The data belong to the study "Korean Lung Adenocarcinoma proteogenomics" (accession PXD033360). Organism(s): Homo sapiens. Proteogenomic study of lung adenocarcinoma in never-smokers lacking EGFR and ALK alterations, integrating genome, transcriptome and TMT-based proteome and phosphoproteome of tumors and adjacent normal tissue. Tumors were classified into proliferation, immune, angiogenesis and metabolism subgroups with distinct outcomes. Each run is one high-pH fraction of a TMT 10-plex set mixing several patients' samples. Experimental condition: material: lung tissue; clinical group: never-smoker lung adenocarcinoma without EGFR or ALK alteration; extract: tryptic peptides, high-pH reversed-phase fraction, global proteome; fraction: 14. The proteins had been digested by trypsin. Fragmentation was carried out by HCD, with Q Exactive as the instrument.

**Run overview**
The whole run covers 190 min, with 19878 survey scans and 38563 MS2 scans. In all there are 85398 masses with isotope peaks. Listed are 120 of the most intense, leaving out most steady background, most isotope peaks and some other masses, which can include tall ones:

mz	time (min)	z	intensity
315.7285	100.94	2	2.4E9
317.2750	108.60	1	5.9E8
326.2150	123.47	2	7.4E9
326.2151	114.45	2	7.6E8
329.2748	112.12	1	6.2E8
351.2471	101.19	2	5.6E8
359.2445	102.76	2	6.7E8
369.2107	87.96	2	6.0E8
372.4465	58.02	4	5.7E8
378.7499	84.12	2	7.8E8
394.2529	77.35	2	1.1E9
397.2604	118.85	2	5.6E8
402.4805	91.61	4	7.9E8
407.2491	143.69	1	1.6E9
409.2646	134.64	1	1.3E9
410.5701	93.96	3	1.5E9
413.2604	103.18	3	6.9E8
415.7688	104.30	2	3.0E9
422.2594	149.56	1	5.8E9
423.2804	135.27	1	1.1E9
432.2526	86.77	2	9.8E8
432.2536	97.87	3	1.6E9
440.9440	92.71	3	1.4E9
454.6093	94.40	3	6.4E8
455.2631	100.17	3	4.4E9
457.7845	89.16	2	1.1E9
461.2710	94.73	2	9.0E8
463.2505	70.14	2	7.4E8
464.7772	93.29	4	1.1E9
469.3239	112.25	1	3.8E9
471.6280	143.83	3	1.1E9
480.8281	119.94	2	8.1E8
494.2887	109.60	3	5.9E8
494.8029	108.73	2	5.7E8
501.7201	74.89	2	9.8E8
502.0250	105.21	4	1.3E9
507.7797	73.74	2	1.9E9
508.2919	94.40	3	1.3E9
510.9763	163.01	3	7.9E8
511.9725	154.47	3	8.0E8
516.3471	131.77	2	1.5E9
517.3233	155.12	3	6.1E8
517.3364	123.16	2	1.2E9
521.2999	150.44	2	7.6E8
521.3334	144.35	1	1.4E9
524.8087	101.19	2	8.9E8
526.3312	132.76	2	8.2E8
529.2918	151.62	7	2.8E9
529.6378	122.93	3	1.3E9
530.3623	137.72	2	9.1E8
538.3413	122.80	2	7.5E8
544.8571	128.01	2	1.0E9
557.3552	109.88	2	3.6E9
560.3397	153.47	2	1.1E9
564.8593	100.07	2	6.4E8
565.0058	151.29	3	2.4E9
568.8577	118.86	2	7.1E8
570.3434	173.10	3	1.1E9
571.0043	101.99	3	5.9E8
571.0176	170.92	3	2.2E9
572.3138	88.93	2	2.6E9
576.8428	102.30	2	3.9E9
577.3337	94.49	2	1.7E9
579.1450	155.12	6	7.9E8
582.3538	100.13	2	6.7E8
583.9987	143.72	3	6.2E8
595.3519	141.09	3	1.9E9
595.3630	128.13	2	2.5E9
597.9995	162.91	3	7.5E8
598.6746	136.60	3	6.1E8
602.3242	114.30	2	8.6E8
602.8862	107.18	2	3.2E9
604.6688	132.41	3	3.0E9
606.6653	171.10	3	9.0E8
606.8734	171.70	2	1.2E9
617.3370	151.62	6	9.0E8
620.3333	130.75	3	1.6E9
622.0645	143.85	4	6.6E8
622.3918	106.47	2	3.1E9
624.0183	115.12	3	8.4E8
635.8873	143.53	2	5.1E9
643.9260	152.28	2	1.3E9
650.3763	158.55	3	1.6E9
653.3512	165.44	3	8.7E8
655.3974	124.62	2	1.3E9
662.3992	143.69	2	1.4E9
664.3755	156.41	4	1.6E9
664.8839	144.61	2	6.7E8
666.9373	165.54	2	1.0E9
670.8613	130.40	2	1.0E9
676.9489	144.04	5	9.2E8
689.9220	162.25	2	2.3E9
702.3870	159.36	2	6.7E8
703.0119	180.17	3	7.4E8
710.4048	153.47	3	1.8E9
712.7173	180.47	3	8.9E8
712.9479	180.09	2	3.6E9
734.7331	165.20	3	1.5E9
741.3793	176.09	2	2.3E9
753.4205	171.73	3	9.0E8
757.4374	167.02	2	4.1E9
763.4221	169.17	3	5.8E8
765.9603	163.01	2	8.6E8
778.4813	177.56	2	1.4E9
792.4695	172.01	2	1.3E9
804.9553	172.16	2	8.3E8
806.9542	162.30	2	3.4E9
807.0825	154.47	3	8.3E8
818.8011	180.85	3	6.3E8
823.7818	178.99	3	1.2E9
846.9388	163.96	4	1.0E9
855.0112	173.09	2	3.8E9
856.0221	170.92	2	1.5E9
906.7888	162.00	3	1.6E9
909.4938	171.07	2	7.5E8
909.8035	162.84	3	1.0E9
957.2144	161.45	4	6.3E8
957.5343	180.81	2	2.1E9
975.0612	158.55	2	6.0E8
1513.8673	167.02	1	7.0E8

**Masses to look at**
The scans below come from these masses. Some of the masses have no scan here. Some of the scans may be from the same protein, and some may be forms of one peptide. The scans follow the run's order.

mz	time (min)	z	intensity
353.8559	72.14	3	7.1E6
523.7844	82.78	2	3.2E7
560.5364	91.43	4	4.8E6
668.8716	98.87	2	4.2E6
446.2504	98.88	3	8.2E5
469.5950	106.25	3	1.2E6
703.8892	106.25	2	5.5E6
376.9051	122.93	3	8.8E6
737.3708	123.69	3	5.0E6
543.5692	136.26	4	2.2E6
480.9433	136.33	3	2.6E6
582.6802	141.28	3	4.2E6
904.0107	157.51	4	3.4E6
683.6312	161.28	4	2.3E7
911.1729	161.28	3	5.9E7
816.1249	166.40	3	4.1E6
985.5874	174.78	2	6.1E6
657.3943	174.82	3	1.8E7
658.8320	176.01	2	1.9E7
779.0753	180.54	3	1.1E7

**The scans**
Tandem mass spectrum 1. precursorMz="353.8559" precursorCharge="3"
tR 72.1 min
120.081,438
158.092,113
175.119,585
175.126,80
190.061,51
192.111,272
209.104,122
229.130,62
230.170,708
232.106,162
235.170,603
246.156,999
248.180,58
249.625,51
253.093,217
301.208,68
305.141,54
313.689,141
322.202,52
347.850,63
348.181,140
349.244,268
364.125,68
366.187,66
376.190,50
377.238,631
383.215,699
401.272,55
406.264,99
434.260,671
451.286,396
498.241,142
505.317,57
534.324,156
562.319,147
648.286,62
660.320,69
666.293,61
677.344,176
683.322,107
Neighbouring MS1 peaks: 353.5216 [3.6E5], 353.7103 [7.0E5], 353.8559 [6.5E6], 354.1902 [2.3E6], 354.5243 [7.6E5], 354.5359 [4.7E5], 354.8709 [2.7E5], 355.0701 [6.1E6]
Candidate: [TMT6plex]-FGQDHAR [confident, 99%]
Source protein: DnaJ homolog subfamily C member 13 (DNAJC13, O75165)
Assigned peaks: 175.119 -> y1, 246.156 -> y2, 383.215 -> y3, 192.111 -> y3^2, 498.241 -> y4, 249.625 -> y4^2, 683.322 -> y6, 377.238 -> b1, 434.260 -> b2, 562.319 -> b3, 677.344 -> b4, 158.092 -> y1-NH3, 229.130 -> y2-NH3, 366.187 -> y3-NH3, 305.141 -> y5-NH3^2, 666.293 -> y6-NH3, 660.320 -> b4-NH3, 349.244 -> a1, 406.264 -> a2, 534.324 -> a3, 347.850 -> prec-H2O^3, 348.181 -> prec-NH3^3, 209.104 -> internal HA, 253.093 -> internal DH, 120.081 -> immonium F, 230.170 -> whole tag

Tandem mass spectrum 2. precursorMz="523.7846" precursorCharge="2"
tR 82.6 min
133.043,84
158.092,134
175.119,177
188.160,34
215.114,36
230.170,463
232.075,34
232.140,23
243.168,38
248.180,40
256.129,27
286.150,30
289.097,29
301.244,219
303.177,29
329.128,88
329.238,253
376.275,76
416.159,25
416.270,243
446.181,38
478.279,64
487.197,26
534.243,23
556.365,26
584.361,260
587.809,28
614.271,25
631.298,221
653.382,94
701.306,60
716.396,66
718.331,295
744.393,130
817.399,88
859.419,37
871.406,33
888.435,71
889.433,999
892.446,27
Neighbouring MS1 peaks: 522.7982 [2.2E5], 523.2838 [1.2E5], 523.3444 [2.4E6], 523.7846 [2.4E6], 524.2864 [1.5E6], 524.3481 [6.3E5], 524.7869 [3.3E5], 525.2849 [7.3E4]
Candidate: [TMT6plex]-VSPAC[Carbamidomethyl]AGR [confident, 99%]
Source protein: Carbonic anhydrase 9 (CA9, Q16790)
Assigned peaks: 175.119 -> y1, 232.140 -> y2, 303.177 -> y3, 534.243 -> y5, 631.298 -> y6, 718.331 -> y7, 329.238 -> b1, 416.270 -> b2, 584.361 -> b4, 744.393 -> b5, 158.092 -> y1-NH3, 215.114 -> y2-NH3, 286.150 -> y3-NH3, 446.181 -> y4-NH3, 614.271 -> y6-NH3, 701.306 -> y7-NH3, 301.244 -> a1, 556.365 -> a4, 716.396 -> a5, 232.075 -> internal AC[Carbamidomethyl], 256.129 -> internal SPA, 289.097 -> internal C[Carbamidomethyl]AG, 329.128 -> internal PAC[Carbamidomethyl], 416.159 -> internal SPAC[Carbamidomethyl], 133.043 -> immonium C(cam), 230.170 -> whole tag

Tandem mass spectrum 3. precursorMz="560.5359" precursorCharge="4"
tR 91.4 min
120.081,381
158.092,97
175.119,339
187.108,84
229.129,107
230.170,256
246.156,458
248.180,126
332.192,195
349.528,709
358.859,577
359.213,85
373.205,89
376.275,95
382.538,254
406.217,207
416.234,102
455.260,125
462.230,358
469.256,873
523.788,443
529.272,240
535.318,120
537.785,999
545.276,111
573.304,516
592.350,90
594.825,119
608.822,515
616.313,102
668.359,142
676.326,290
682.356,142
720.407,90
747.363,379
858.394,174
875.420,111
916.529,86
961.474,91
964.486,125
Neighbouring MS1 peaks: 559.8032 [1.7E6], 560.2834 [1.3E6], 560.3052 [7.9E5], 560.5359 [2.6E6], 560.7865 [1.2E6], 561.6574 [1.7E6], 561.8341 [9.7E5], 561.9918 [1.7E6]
Candidate: [TMT6plex]-EGPPRGNHAAFQADVSEAR selected as M+1 [confident, 99%]
Source protein: (3R)-3-hydroxyacyl-CoA dehydrogenase (HSD17B8, Q92506)
Assigned peaks: 175.119 -> y1, 246.156 -> y2, 462.230 -> y4, 676.326 -> y6, 747.363 -> y7, 875.420 -> y8, 359.213 -> b1, 416.234 -> b2, 469.256 -> b7^2, 537.785 -> b8^2, 358.859 -> b8^3, 573.304 -> b9^2, 382.538 -> b9^3, 608.822 -> b10^2, 406.217 -> b10^3, 682.356 -> b11^2, 158.092 -> y1-NH3, 229.129 -> y2-NH3, 858.394 -> y8-NH3, 529.272 -> b8-NH3^2, 187.108 -> internal VS, 120.081 -> immonium F, 230.170 -> whole tag

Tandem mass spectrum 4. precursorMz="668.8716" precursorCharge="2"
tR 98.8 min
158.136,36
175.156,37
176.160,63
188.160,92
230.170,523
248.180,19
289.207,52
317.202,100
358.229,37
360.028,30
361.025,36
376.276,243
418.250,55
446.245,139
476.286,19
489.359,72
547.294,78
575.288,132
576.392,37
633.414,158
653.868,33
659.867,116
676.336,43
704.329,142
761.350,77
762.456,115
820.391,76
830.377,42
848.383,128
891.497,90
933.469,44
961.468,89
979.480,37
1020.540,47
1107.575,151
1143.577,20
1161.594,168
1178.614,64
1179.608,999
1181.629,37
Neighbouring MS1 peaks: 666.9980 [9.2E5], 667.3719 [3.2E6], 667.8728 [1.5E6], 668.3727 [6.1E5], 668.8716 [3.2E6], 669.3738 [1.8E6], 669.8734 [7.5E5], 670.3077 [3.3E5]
Candidate: [TMT6plex]-SEEEGSLK[TMT6plex] [confident, 99%]
Source protein: Carbonic anhydrase 9 (CA9, Q16790)
Assigned peaks: 376.276 -> y1, 489.359 -> y2, 576.392 -> y3, 633.414 -> y4, 762.456 -> y5, 891.497 -> y6, 1020.540 -> y7, 317.202 -> b1, 446.245 -> b2, 575.288 -> b3, 704.329 -> b4, 761.350 -> b5, 848.383 -> b6, 961.468 -> b7, 830.377 -> b6-H2O, 289.207 -> a1, 418.250 -> a2, 547.294 -> a3, 676.336 -> a4, 820.391 -> a6, 933.469 -> a7, 659.867 -> prec-H2O^2, 230.170 -> whole tag

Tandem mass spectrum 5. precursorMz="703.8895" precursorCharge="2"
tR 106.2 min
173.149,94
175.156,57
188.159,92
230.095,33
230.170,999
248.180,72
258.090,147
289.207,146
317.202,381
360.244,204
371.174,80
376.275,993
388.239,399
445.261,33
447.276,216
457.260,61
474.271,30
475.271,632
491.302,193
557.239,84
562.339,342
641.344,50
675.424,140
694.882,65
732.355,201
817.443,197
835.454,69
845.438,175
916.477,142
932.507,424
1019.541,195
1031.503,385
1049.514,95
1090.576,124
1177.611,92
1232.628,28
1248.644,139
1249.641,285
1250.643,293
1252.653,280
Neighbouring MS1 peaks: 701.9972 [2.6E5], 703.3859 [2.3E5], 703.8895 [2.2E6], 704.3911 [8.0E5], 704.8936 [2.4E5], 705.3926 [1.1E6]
Candidate: [TMT6plex]-SASPC[Carbamidomethyl]IADK[TMT6plex] [confident, 99%]
Source protein: Tyrosine-protein phosphatase non-receptor type 12 (PTPN12, Q05209)
Assigned peaks: 376.275 -> y1, 491.302 -> y2, 562.339 -> y3, 675.424 -> y4, 835.454 -> y5, 932.507 -> y6, 1019.541 -> y7, 1090.576 -> y8, 317.202 -> b1, 388.239 -> b2, 475.271 -> b3, 732.355 -> b5, 845.438 -> b6, 916.477 -> b7, 1031.503 -> b8, 474.271 -> y2-NH3, 817.443 -> y5-H2O, 457.260 -> b3-H2O, 289.207 -> a1, 360.244 -> a2, 447.276 -> a3, 694.882 -> prec-H2O^2, 230.095 -> internal PC[Carbamidomethyl]-CO, 258.090 -> internal PC[Carbamidomethyl], 371.174 -> internal PC[Carbamidomethyl]I, 557.239 -> internal PC[Carbamidomethyl]IAD, 230.170 -> whole tag

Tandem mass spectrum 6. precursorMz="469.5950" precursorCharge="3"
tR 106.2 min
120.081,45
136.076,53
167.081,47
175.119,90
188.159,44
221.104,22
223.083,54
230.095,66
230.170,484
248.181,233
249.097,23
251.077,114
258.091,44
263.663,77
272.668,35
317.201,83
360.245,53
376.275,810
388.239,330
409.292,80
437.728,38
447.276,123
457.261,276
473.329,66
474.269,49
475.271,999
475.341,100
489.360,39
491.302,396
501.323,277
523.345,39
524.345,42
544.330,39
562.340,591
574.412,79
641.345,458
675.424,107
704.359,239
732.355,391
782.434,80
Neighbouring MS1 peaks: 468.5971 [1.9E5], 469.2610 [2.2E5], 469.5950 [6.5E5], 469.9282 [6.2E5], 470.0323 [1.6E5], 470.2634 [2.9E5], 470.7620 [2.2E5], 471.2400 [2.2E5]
The same neutral mass as scan 5, in a different charge state and at about the same time. Recurring here: scan 5's b1, b2, b3, b5, y1, y2, y3 and y4.
Candidate: [TMT6plex]-SASPC[Carbamidomethyl]IADK[TMT6plex] [confident, 99%]
Source protein: Tyrosine-protein phosphatase non-receptor type 12 (PTPN12, Q05209)
Assigned peaks: 376.275 -> y1, 491.302 -> y2, 562.340 -> y3, 675.424 -> y4, 317.201 -> b1, 388.239 -> b2, 475.271 -> b3, 732.355 -> b5, 544.330 -> y3-H2O, 272.668 -> y3-H2O^2, 457.261 -> b3-H2O, 360.245 -> a2, 447.276 -> a3, 704.359 -> a5, 230.095 -> internal PC[Carbamidomethyl]-CO, 258.091 -> internal PC[Carbamidomethyl], 230.170 -> whole tag

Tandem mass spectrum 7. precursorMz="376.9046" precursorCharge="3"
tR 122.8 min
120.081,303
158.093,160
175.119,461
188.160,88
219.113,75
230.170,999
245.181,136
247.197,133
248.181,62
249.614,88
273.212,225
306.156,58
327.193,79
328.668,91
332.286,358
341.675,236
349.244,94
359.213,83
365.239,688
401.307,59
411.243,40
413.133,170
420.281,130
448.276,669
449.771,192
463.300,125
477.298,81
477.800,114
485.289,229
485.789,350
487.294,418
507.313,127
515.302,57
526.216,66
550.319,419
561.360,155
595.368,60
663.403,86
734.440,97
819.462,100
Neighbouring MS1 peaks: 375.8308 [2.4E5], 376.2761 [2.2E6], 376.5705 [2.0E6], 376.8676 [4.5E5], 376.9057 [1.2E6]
Candidate: unknown

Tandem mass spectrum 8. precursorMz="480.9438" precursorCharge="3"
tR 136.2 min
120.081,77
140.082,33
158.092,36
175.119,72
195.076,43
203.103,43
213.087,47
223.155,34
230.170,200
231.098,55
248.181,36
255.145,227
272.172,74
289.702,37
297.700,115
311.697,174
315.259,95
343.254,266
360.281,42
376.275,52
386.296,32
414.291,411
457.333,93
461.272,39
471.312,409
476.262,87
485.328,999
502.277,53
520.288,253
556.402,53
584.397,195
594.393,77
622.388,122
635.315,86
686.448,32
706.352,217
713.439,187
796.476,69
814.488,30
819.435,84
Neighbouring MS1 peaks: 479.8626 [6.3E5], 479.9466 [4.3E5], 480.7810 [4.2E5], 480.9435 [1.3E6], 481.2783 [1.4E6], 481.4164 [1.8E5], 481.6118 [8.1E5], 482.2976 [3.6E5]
Candidate: [TMT6plex]-IAAHLADFTPR [confident, 99%]
Source protein: DnaJ homolog subfamily C member 13 (DNAJC13, O75165)
Assigned peaks: 175.119 -> y1, 272.172 -> y2, 520.288 -> y4, 635.315 -> y5, 706.352 -> y6, 819.435 -> y7, 343.254 -> b1, 414.291 -> b2, 485.328 -> b3, 622.388 -> b4, 311.697 -> b4^2, 461.272 -> b7^2, 158.092 -> y1-NH3, 255.145 -> y2-NH3, 502.277 -> y4-H2O, 315.259 -> a1, 386.296 -> a2, 457.333 -> a3, 594.393 -> a4, 120.081 -> immonium F, 230.170 -> whole tag

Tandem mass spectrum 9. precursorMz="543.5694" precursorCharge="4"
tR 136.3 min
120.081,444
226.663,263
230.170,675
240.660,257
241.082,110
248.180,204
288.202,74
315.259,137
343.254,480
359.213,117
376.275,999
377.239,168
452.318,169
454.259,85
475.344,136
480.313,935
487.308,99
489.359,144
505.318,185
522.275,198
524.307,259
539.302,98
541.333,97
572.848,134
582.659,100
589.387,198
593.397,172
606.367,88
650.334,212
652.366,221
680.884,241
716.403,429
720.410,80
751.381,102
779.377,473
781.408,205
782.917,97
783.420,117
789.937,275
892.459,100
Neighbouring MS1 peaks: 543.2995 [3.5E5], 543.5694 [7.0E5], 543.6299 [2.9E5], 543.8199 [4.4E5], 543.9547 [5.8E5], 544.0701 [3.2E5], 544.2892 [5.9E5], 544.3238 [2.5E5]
Candidate: [TMT6plex]-LHLFASEQREEIIK[TMT6plex] [confident, 99%]
Source protein: DnaJ homolog subfamily C member 13 (DNAJC13, O75165)
Assigned peaks: 376.275 -> y1, 489.359 -> y2, 572.848 -> y7^2, 680.884 -> y9^2, 454.259 -> y9^3, 716.403 -> y10^2, 789.937 -> y11^2, 343.254 -> b1, 480.313 -> b2, 240.660 -> b2^2, 593.397 -> b3, 315.259 -> a1, 452.318 -> a2, 120.081 -> immonium F, 230.170 -> whole tag

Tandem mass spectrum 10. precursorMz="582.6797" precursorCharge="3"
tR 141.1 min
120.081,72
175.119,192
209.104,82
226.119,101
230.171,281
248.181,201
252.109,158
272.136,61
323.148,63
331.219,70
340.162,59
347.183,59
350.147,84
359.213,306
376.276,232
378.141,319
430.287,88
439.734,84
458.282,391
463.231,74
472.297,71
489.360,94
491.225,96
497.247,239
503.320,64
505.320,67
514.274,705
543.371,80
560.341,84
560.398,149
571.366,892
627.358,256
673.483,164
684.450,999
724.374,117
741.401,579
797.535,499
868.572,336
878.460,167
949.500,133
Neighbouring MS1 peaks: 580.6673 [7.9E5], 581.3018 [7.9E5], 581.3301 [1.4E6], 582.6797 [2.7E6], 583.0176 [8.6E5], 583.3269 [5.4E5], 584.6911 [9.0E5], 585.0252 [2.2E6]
Candidate: [TMT6plex]-EVLLLAHNLPQNR [confident, 99%]
Source protein: Cell adhesion molecule CEACAM6 (CEACAM6, P40199)
Assigned peaks: 175.119 -> y1, 514.274 -> y4, 627.358 -> y5, 741.401 -> y6, 878.460 -> y7, 439.734 -> y7^2, 949.500 -> y8, 359.213 -> b1, 458.282 -> b2, 571.366 -> b3, 684.450 -> b4, 797.535 -> b5, 868.572 -> b6, 503.320 -> b7^2, 560.341 -> b8^2, 272.136 -> y2-NH3, 497.247 -> y4-NH3, 724.374 -> y6-NH3, 331.219 -> a1, 430.287 -> a2, 543.371 -> a3, 209.104 -> internal AH, 226.119 -> internal PQ, 252.109 -> internal HN, 323.148 -> internal AHN, 340.162 -> internal PQN, 230.171 -> whole tag

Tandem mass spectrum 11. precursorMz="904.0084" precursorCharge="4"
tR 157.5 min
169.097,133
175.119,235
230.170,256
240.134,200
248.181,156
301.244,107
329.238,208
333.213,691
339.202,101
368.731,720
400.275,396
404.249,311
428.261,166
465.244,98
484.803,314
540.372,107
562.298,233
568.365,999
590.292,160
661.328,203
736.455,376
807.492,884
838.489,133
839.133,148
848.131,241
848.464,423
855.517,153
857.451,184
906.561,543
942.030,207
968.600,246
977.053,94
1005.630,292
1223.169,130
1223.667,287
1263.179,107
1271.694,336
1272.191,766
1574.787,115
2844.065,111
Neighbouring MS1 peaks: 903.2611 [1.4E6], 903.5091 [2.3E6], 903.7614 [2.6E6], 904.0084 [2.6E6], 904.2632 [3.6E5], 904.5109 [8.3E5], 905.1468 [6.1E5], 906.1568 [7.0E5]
Candidate: [TMT6plex]-VAPAPAAVVPPTGP[Oxidation]GMAPVPTGVFTDIPISNIRR selected as M+2 [possible, 60%] / [TMT6plex]-VAPAPAAVVPPTGPGM[Oxidation]APVPTGVFTDIPISNIRR selected as M+2 [unlikely, 20%] / other [unlikely, 20%]
Too few site-determining ions to place the modification firmly.
Source protein: Dihydrolipoyllysine-residue acetyltransferase component of pyruvate dehydrogenase complex, mitochondrial (DLAT, P10515), if the peptide is right
Assigned peaks, taking the likeliest candidate: 175.119 -> y1, 855.517 -> y7, 428.261 -> y7^2, 968.600 -> y8, 484.803 -> y8^2, 977.053 -> y18^2, 329.238 -> b1, 400.275 -> b2, 568.365 -> b4, 736.455 -> b6, 807.492 -> b7, 906.561 -> b8, 1005.630 -> b9, 838.489 -> y7-NH3, 301.244 -> a1, 540.372 -> a4, 169.097 -> internal AP, 240.134 -> internal APA, 339.202 -> internal PAAV, 230.170 -> whole tag

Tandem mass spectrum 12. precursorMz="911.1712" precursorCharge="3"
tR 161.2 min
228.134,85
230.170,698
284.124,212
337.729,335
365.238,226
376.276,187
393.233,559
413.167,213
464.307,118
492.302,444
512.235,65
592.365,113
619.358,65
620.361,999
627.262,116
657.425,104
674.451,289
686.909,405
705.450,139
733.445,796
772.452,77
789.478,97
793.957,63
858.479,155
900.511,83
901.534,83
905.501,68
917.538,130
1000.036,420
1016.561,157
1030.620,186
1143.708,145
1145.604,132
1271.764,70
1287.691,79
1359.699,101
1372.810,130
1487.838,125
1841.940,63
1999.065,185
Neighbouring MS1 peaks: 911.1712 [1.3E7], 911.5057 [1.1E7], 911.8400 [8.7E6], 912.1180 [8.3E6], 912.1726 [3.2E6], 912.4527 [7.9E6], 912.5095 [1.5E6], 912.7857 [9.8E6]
Candidate: [TMT6plex]-YVQLPADEVDTQLLQDAARK[TMT6plex] [confident, 99%]
Source protein: U6 snRNA-associated Sm-like protein LSm2 (LSM2, Q9Y333)
Assigned peaks: 376.276 -> y1, 674.451 -> y4, 337.729 -> y4^2, 789.478 -> y5, 917.538 -> y6, 1030.620 -> y7, 1143.708 -> y8, 1271.764 -> y9, 1372.810 -> y10, 686.909 -> y10^2, 1487.838 -> y11, 793.957 -> y12^2, 858.479 -> y13^2, 1999.065 -> y16, 1000.036 -> y16^2, 393.233 -> b1, 492.302 -> b2, 620.361 -> b3, 733.445 -> b4, 901.534 -> b6, 1016.561 -> b7, 1145.604 -> b8, 1359.699 -> b10, 657.425 -> y4-NH3, 772.452 -> y5-NH3, 900.511 -> y6-NH3, 365.238 -> a1, 464.307 -> a2, 592.365 -> a3, 705.450 -> a4, 905.501 -> prec-NH3^3, 228.134 -> internal VQ, 284.124 -> internal PAD, 413.167 -> internal PADE, 512.235 -> internal PADEV, 627.262 -> internal PADEVD, 230.170 -> whole tag

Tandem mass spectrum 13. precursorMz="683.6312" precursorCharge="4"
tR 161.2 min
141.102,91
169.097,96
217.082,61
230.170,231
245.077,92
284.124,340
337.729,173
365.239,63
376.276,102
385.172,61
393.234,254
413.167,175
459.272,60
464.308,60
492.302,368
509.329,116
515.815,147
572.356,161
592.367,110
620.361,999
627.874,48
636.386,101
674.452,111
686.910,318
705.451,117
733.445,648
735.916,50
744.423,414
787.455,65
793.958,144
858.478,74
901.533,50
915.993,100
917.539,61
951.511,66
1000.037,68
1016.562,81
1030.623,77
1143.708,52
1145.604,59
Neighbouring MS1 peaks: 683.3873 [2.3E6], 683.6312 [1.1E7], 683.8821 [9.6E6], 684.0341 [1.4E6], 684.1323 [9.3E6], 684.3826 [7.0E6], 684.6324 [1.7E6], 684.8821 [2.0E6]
The same neutral mass as scan 12, at another charge and at about the same time. Shared peaks include that scan's y4^2, y6, y7, y8, y10^2, y12^2, y13^2 and y16^2.
Candidate: [TMT6plex]-YVQLPADEVDTQLLQDAARK[TMT6plex] [confident, 99%]
Source protein: U6 snRNA-associated Sm-like protein LSm2 (LSM2, Q9Y333)
Assigned peaks: 376.276 -> y1, 674.452 -> y4, 337.729 -> y4^2, 917.539 -> y6, 459.272 -> y6^2, 1030.623 -> y7, 515.815 -> y7^2, 1143.708 -> y8, 572.356 -> y8^2, 636.386 -> y9^2, 686.910 -> y10^2, 744.423 -> y11^2, 793.958 -> y12^2, 858.478 -> y13^2, 915.993 -> y14^2, 951.511 -> y15^2, 1000.037 -> y16^2, 393.234 -> b1, 492.302 -> b2, 620.361 -> b3, 733.445 -> b4, 901.533 -> b6, 1016.562 -> b7, 1145.604 -> b8, 627.874 -> y9-NH3^2, 735.916 -> y11-NH3^2, 365.239 -> a1, 464.308 -> a2, 592.367 -> a3, 705.451 -> a4, 141.102 -> internal PA-CO, 169.097 -> internal PA, 217.082 -> internal DT, 245.077 -> internal DE, 284.124 -> internal PAD, 413.167 -> internal PADE, 230.170 -> whole tag

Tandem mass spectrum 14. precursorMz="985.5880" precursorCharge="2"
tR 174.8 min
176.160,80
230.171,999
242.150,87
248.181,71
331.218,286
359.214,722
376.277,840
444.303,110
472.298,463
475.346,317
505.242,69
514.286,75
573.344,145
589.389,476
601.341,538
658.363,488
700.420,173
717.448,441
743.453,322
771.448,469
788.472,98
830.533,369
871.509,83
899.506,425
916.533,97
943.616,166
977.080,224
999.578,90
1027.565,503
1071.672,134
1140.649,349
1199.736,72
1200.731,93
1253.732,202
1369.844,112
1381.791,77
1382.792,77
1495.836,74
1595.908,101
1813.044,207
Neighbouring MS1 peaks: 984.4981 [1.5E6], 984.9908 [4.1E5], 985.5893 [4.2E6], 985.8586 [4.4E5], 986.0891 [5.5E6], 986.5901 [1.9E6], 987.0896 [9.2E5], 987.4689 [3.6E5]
Candidate: [TMT6plex]-ELEGLQQLLQNVK[TMT6plex] [confident, 99%]
Source protein: Golgin subfamily A member 3 (GOLGA3, Q08378)
Assigned peaks: 376.277 -> y1, 475.346 -> y2, 589.389 -> y3, 717.448 -> y4, 830.533 -> y5, 943.616 -> y6, 1071.672 -> y7, 1199.736 -> y8, 1369.844 -> y10, 359.214 -> b1, 472.298 -> b2, 601.341 -> b3, 658.363 -> b4, 771.448 -> b5, 899.506 -> b6, 1027.565 -> b7, 1140.649 -> b8, 1253.732 -> b9, 1381.791 -> b10, 1495.836 -> b11, 700.420 -> y4-NH3, 331.218 -> a1, 444.303 -> a2, 573.344 -> a3, 743.453 -> a5, 871.509 -> a6, 977.080 -> prec-NH3^2, 242.150 -> internal LQ, 230.171 -> whole tag, 1200.731 -> y8 isotope, 1382.792 -> b10 isotope

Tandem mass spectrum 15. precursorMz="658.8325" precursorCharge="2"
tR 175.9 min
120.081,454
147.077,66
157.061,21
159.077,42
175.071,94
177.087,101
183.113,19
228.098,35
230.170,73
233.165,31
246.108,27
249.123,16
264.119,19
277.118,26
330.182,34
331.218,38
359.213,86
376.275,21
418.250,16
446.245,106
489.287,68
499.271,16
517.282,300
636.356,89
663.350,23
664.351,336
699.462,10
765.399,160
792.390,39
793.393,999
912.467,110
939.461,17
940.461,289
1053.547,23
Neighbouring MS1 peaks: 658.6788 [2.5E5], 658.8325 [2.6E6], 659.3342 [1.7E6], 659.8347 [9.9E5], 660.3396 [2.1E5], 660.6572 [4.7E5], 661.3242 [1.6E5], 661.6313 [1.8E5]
Candidate: [TMT6plex]-ESAFEFLSSA [confident, 99%]
Source protein: Malate dehydrogenase, cytoplasmic (MDH1, P40925)
Assigned peaks: 177.087 -> y2, 264.119 -> y3, 359.213 -> b1, 446.245 -> b2, 517.282 -> b3, 664.351 -> b4, 793.393 -> b5, 940.461 -> b6, 1053.547 -> b7, 159.077 -> y2-H2O, 246.108 -> y3-H2O, 499.271 -> b3-H2O, 331.218 -> a1, 418.250 -> a2, 489.287 -> a3, 636.356 -> a4, 765.399 -> a5, 912.467 -> a6, 147.077 -> internal SS-CO, 157.061 -> internal SS-H2O, 175.071 -> internal SS, 249.123 -> internal FE-CO, 277.118 -> internal FE, 120.081 -> immonium F, 230.170 -> whole tag

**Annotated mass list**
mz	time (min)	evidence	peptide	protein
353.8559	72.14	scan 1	[TMT6plex]-FGQDHAR	DNAJC13
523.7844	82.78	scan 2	[TMT6plex]-VSPAC[Carbamidomethyl]AGR	CA9
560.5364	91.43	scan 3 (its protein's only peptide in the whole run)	[TMT6plex]-EGPPRGNHAAFQADVSEAR selected as M+1	HSD17B8 (rests on one peptide)
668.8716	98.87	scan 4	[TMT6plex]-SEEEGSLK[TMT6plex]	CA9
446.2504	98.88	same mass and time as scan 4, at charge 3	[TMT6plex]-SEEEGSLK[TMT6plex]	CA9
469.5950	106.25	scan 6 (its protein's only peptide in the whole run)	[TMT6plex]-SASPC[Carbamidomethyl]IADK[TMT6plex]	PTPN12 (rests on one peptide)
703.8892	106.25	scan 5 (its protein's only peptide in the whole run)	[TMT6plex]-SASPC[Carbamidomethyl]IADK[TMT6plex]	PTPN12 (rests on one peptide)
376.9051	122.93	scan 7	not assigned	-
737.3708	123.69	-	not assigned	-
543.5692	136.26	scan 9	[TMT6plex]-LHLFASEQREEIIK[TMT6plex]	DNAJC13
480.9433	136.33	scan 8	[TMT6plex]-IAAHLADFTPR	DNAJC13
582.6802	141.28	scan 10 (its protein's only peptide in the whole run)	[TMT6plex]-EVLLLAHNLPQNR	CEACAM6 (rests on one peptide)
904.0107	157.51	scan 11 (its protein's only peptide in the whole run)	[TMT6plex]-VAPAPAAVVPPTGP[Oxidation]GMAPVPTGVFTDIPISNIRR selected as M+2 (uncertain)	DLAT, if the peptide is right (rests on one peptide)
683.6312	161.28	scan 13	[TMT6plex]-YVQLPADEVDTQLLQDAARK[TMT6plex]	LSM2
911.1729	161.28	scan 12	[TMT6plex]-YVQLPADEVDTQLLQDAARK[TMT6plex]	LSM2
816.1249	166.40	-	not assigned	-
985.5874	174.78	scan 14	[TMT6plex]-ELEGLQQLLQNVK[TMT6plex]	GOLGA3
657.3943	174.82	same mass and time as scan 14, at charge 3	[TMT6plex]-ELEGLQQLLQNVK[TMT6plex]	GOLGA3
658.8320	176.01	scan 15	[TMT6plex]-ESAFEFLSSA	MDH1
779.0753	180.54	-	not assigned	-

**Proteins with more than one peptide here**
- Scans 1, 8 and 9: 3 peptides of DnaJ homolog subfamily C member 13 (DNAJC13, O75165). These scans cover residues 179-192, 765-771 and 1215-1225 of its 2243 residues.
- Scans 2 and 4: 2 peptides of Carbonic anhydrase 9 (CA9, Q16790). These scans cover residues 102-109 and 152-159 of its 459 residues.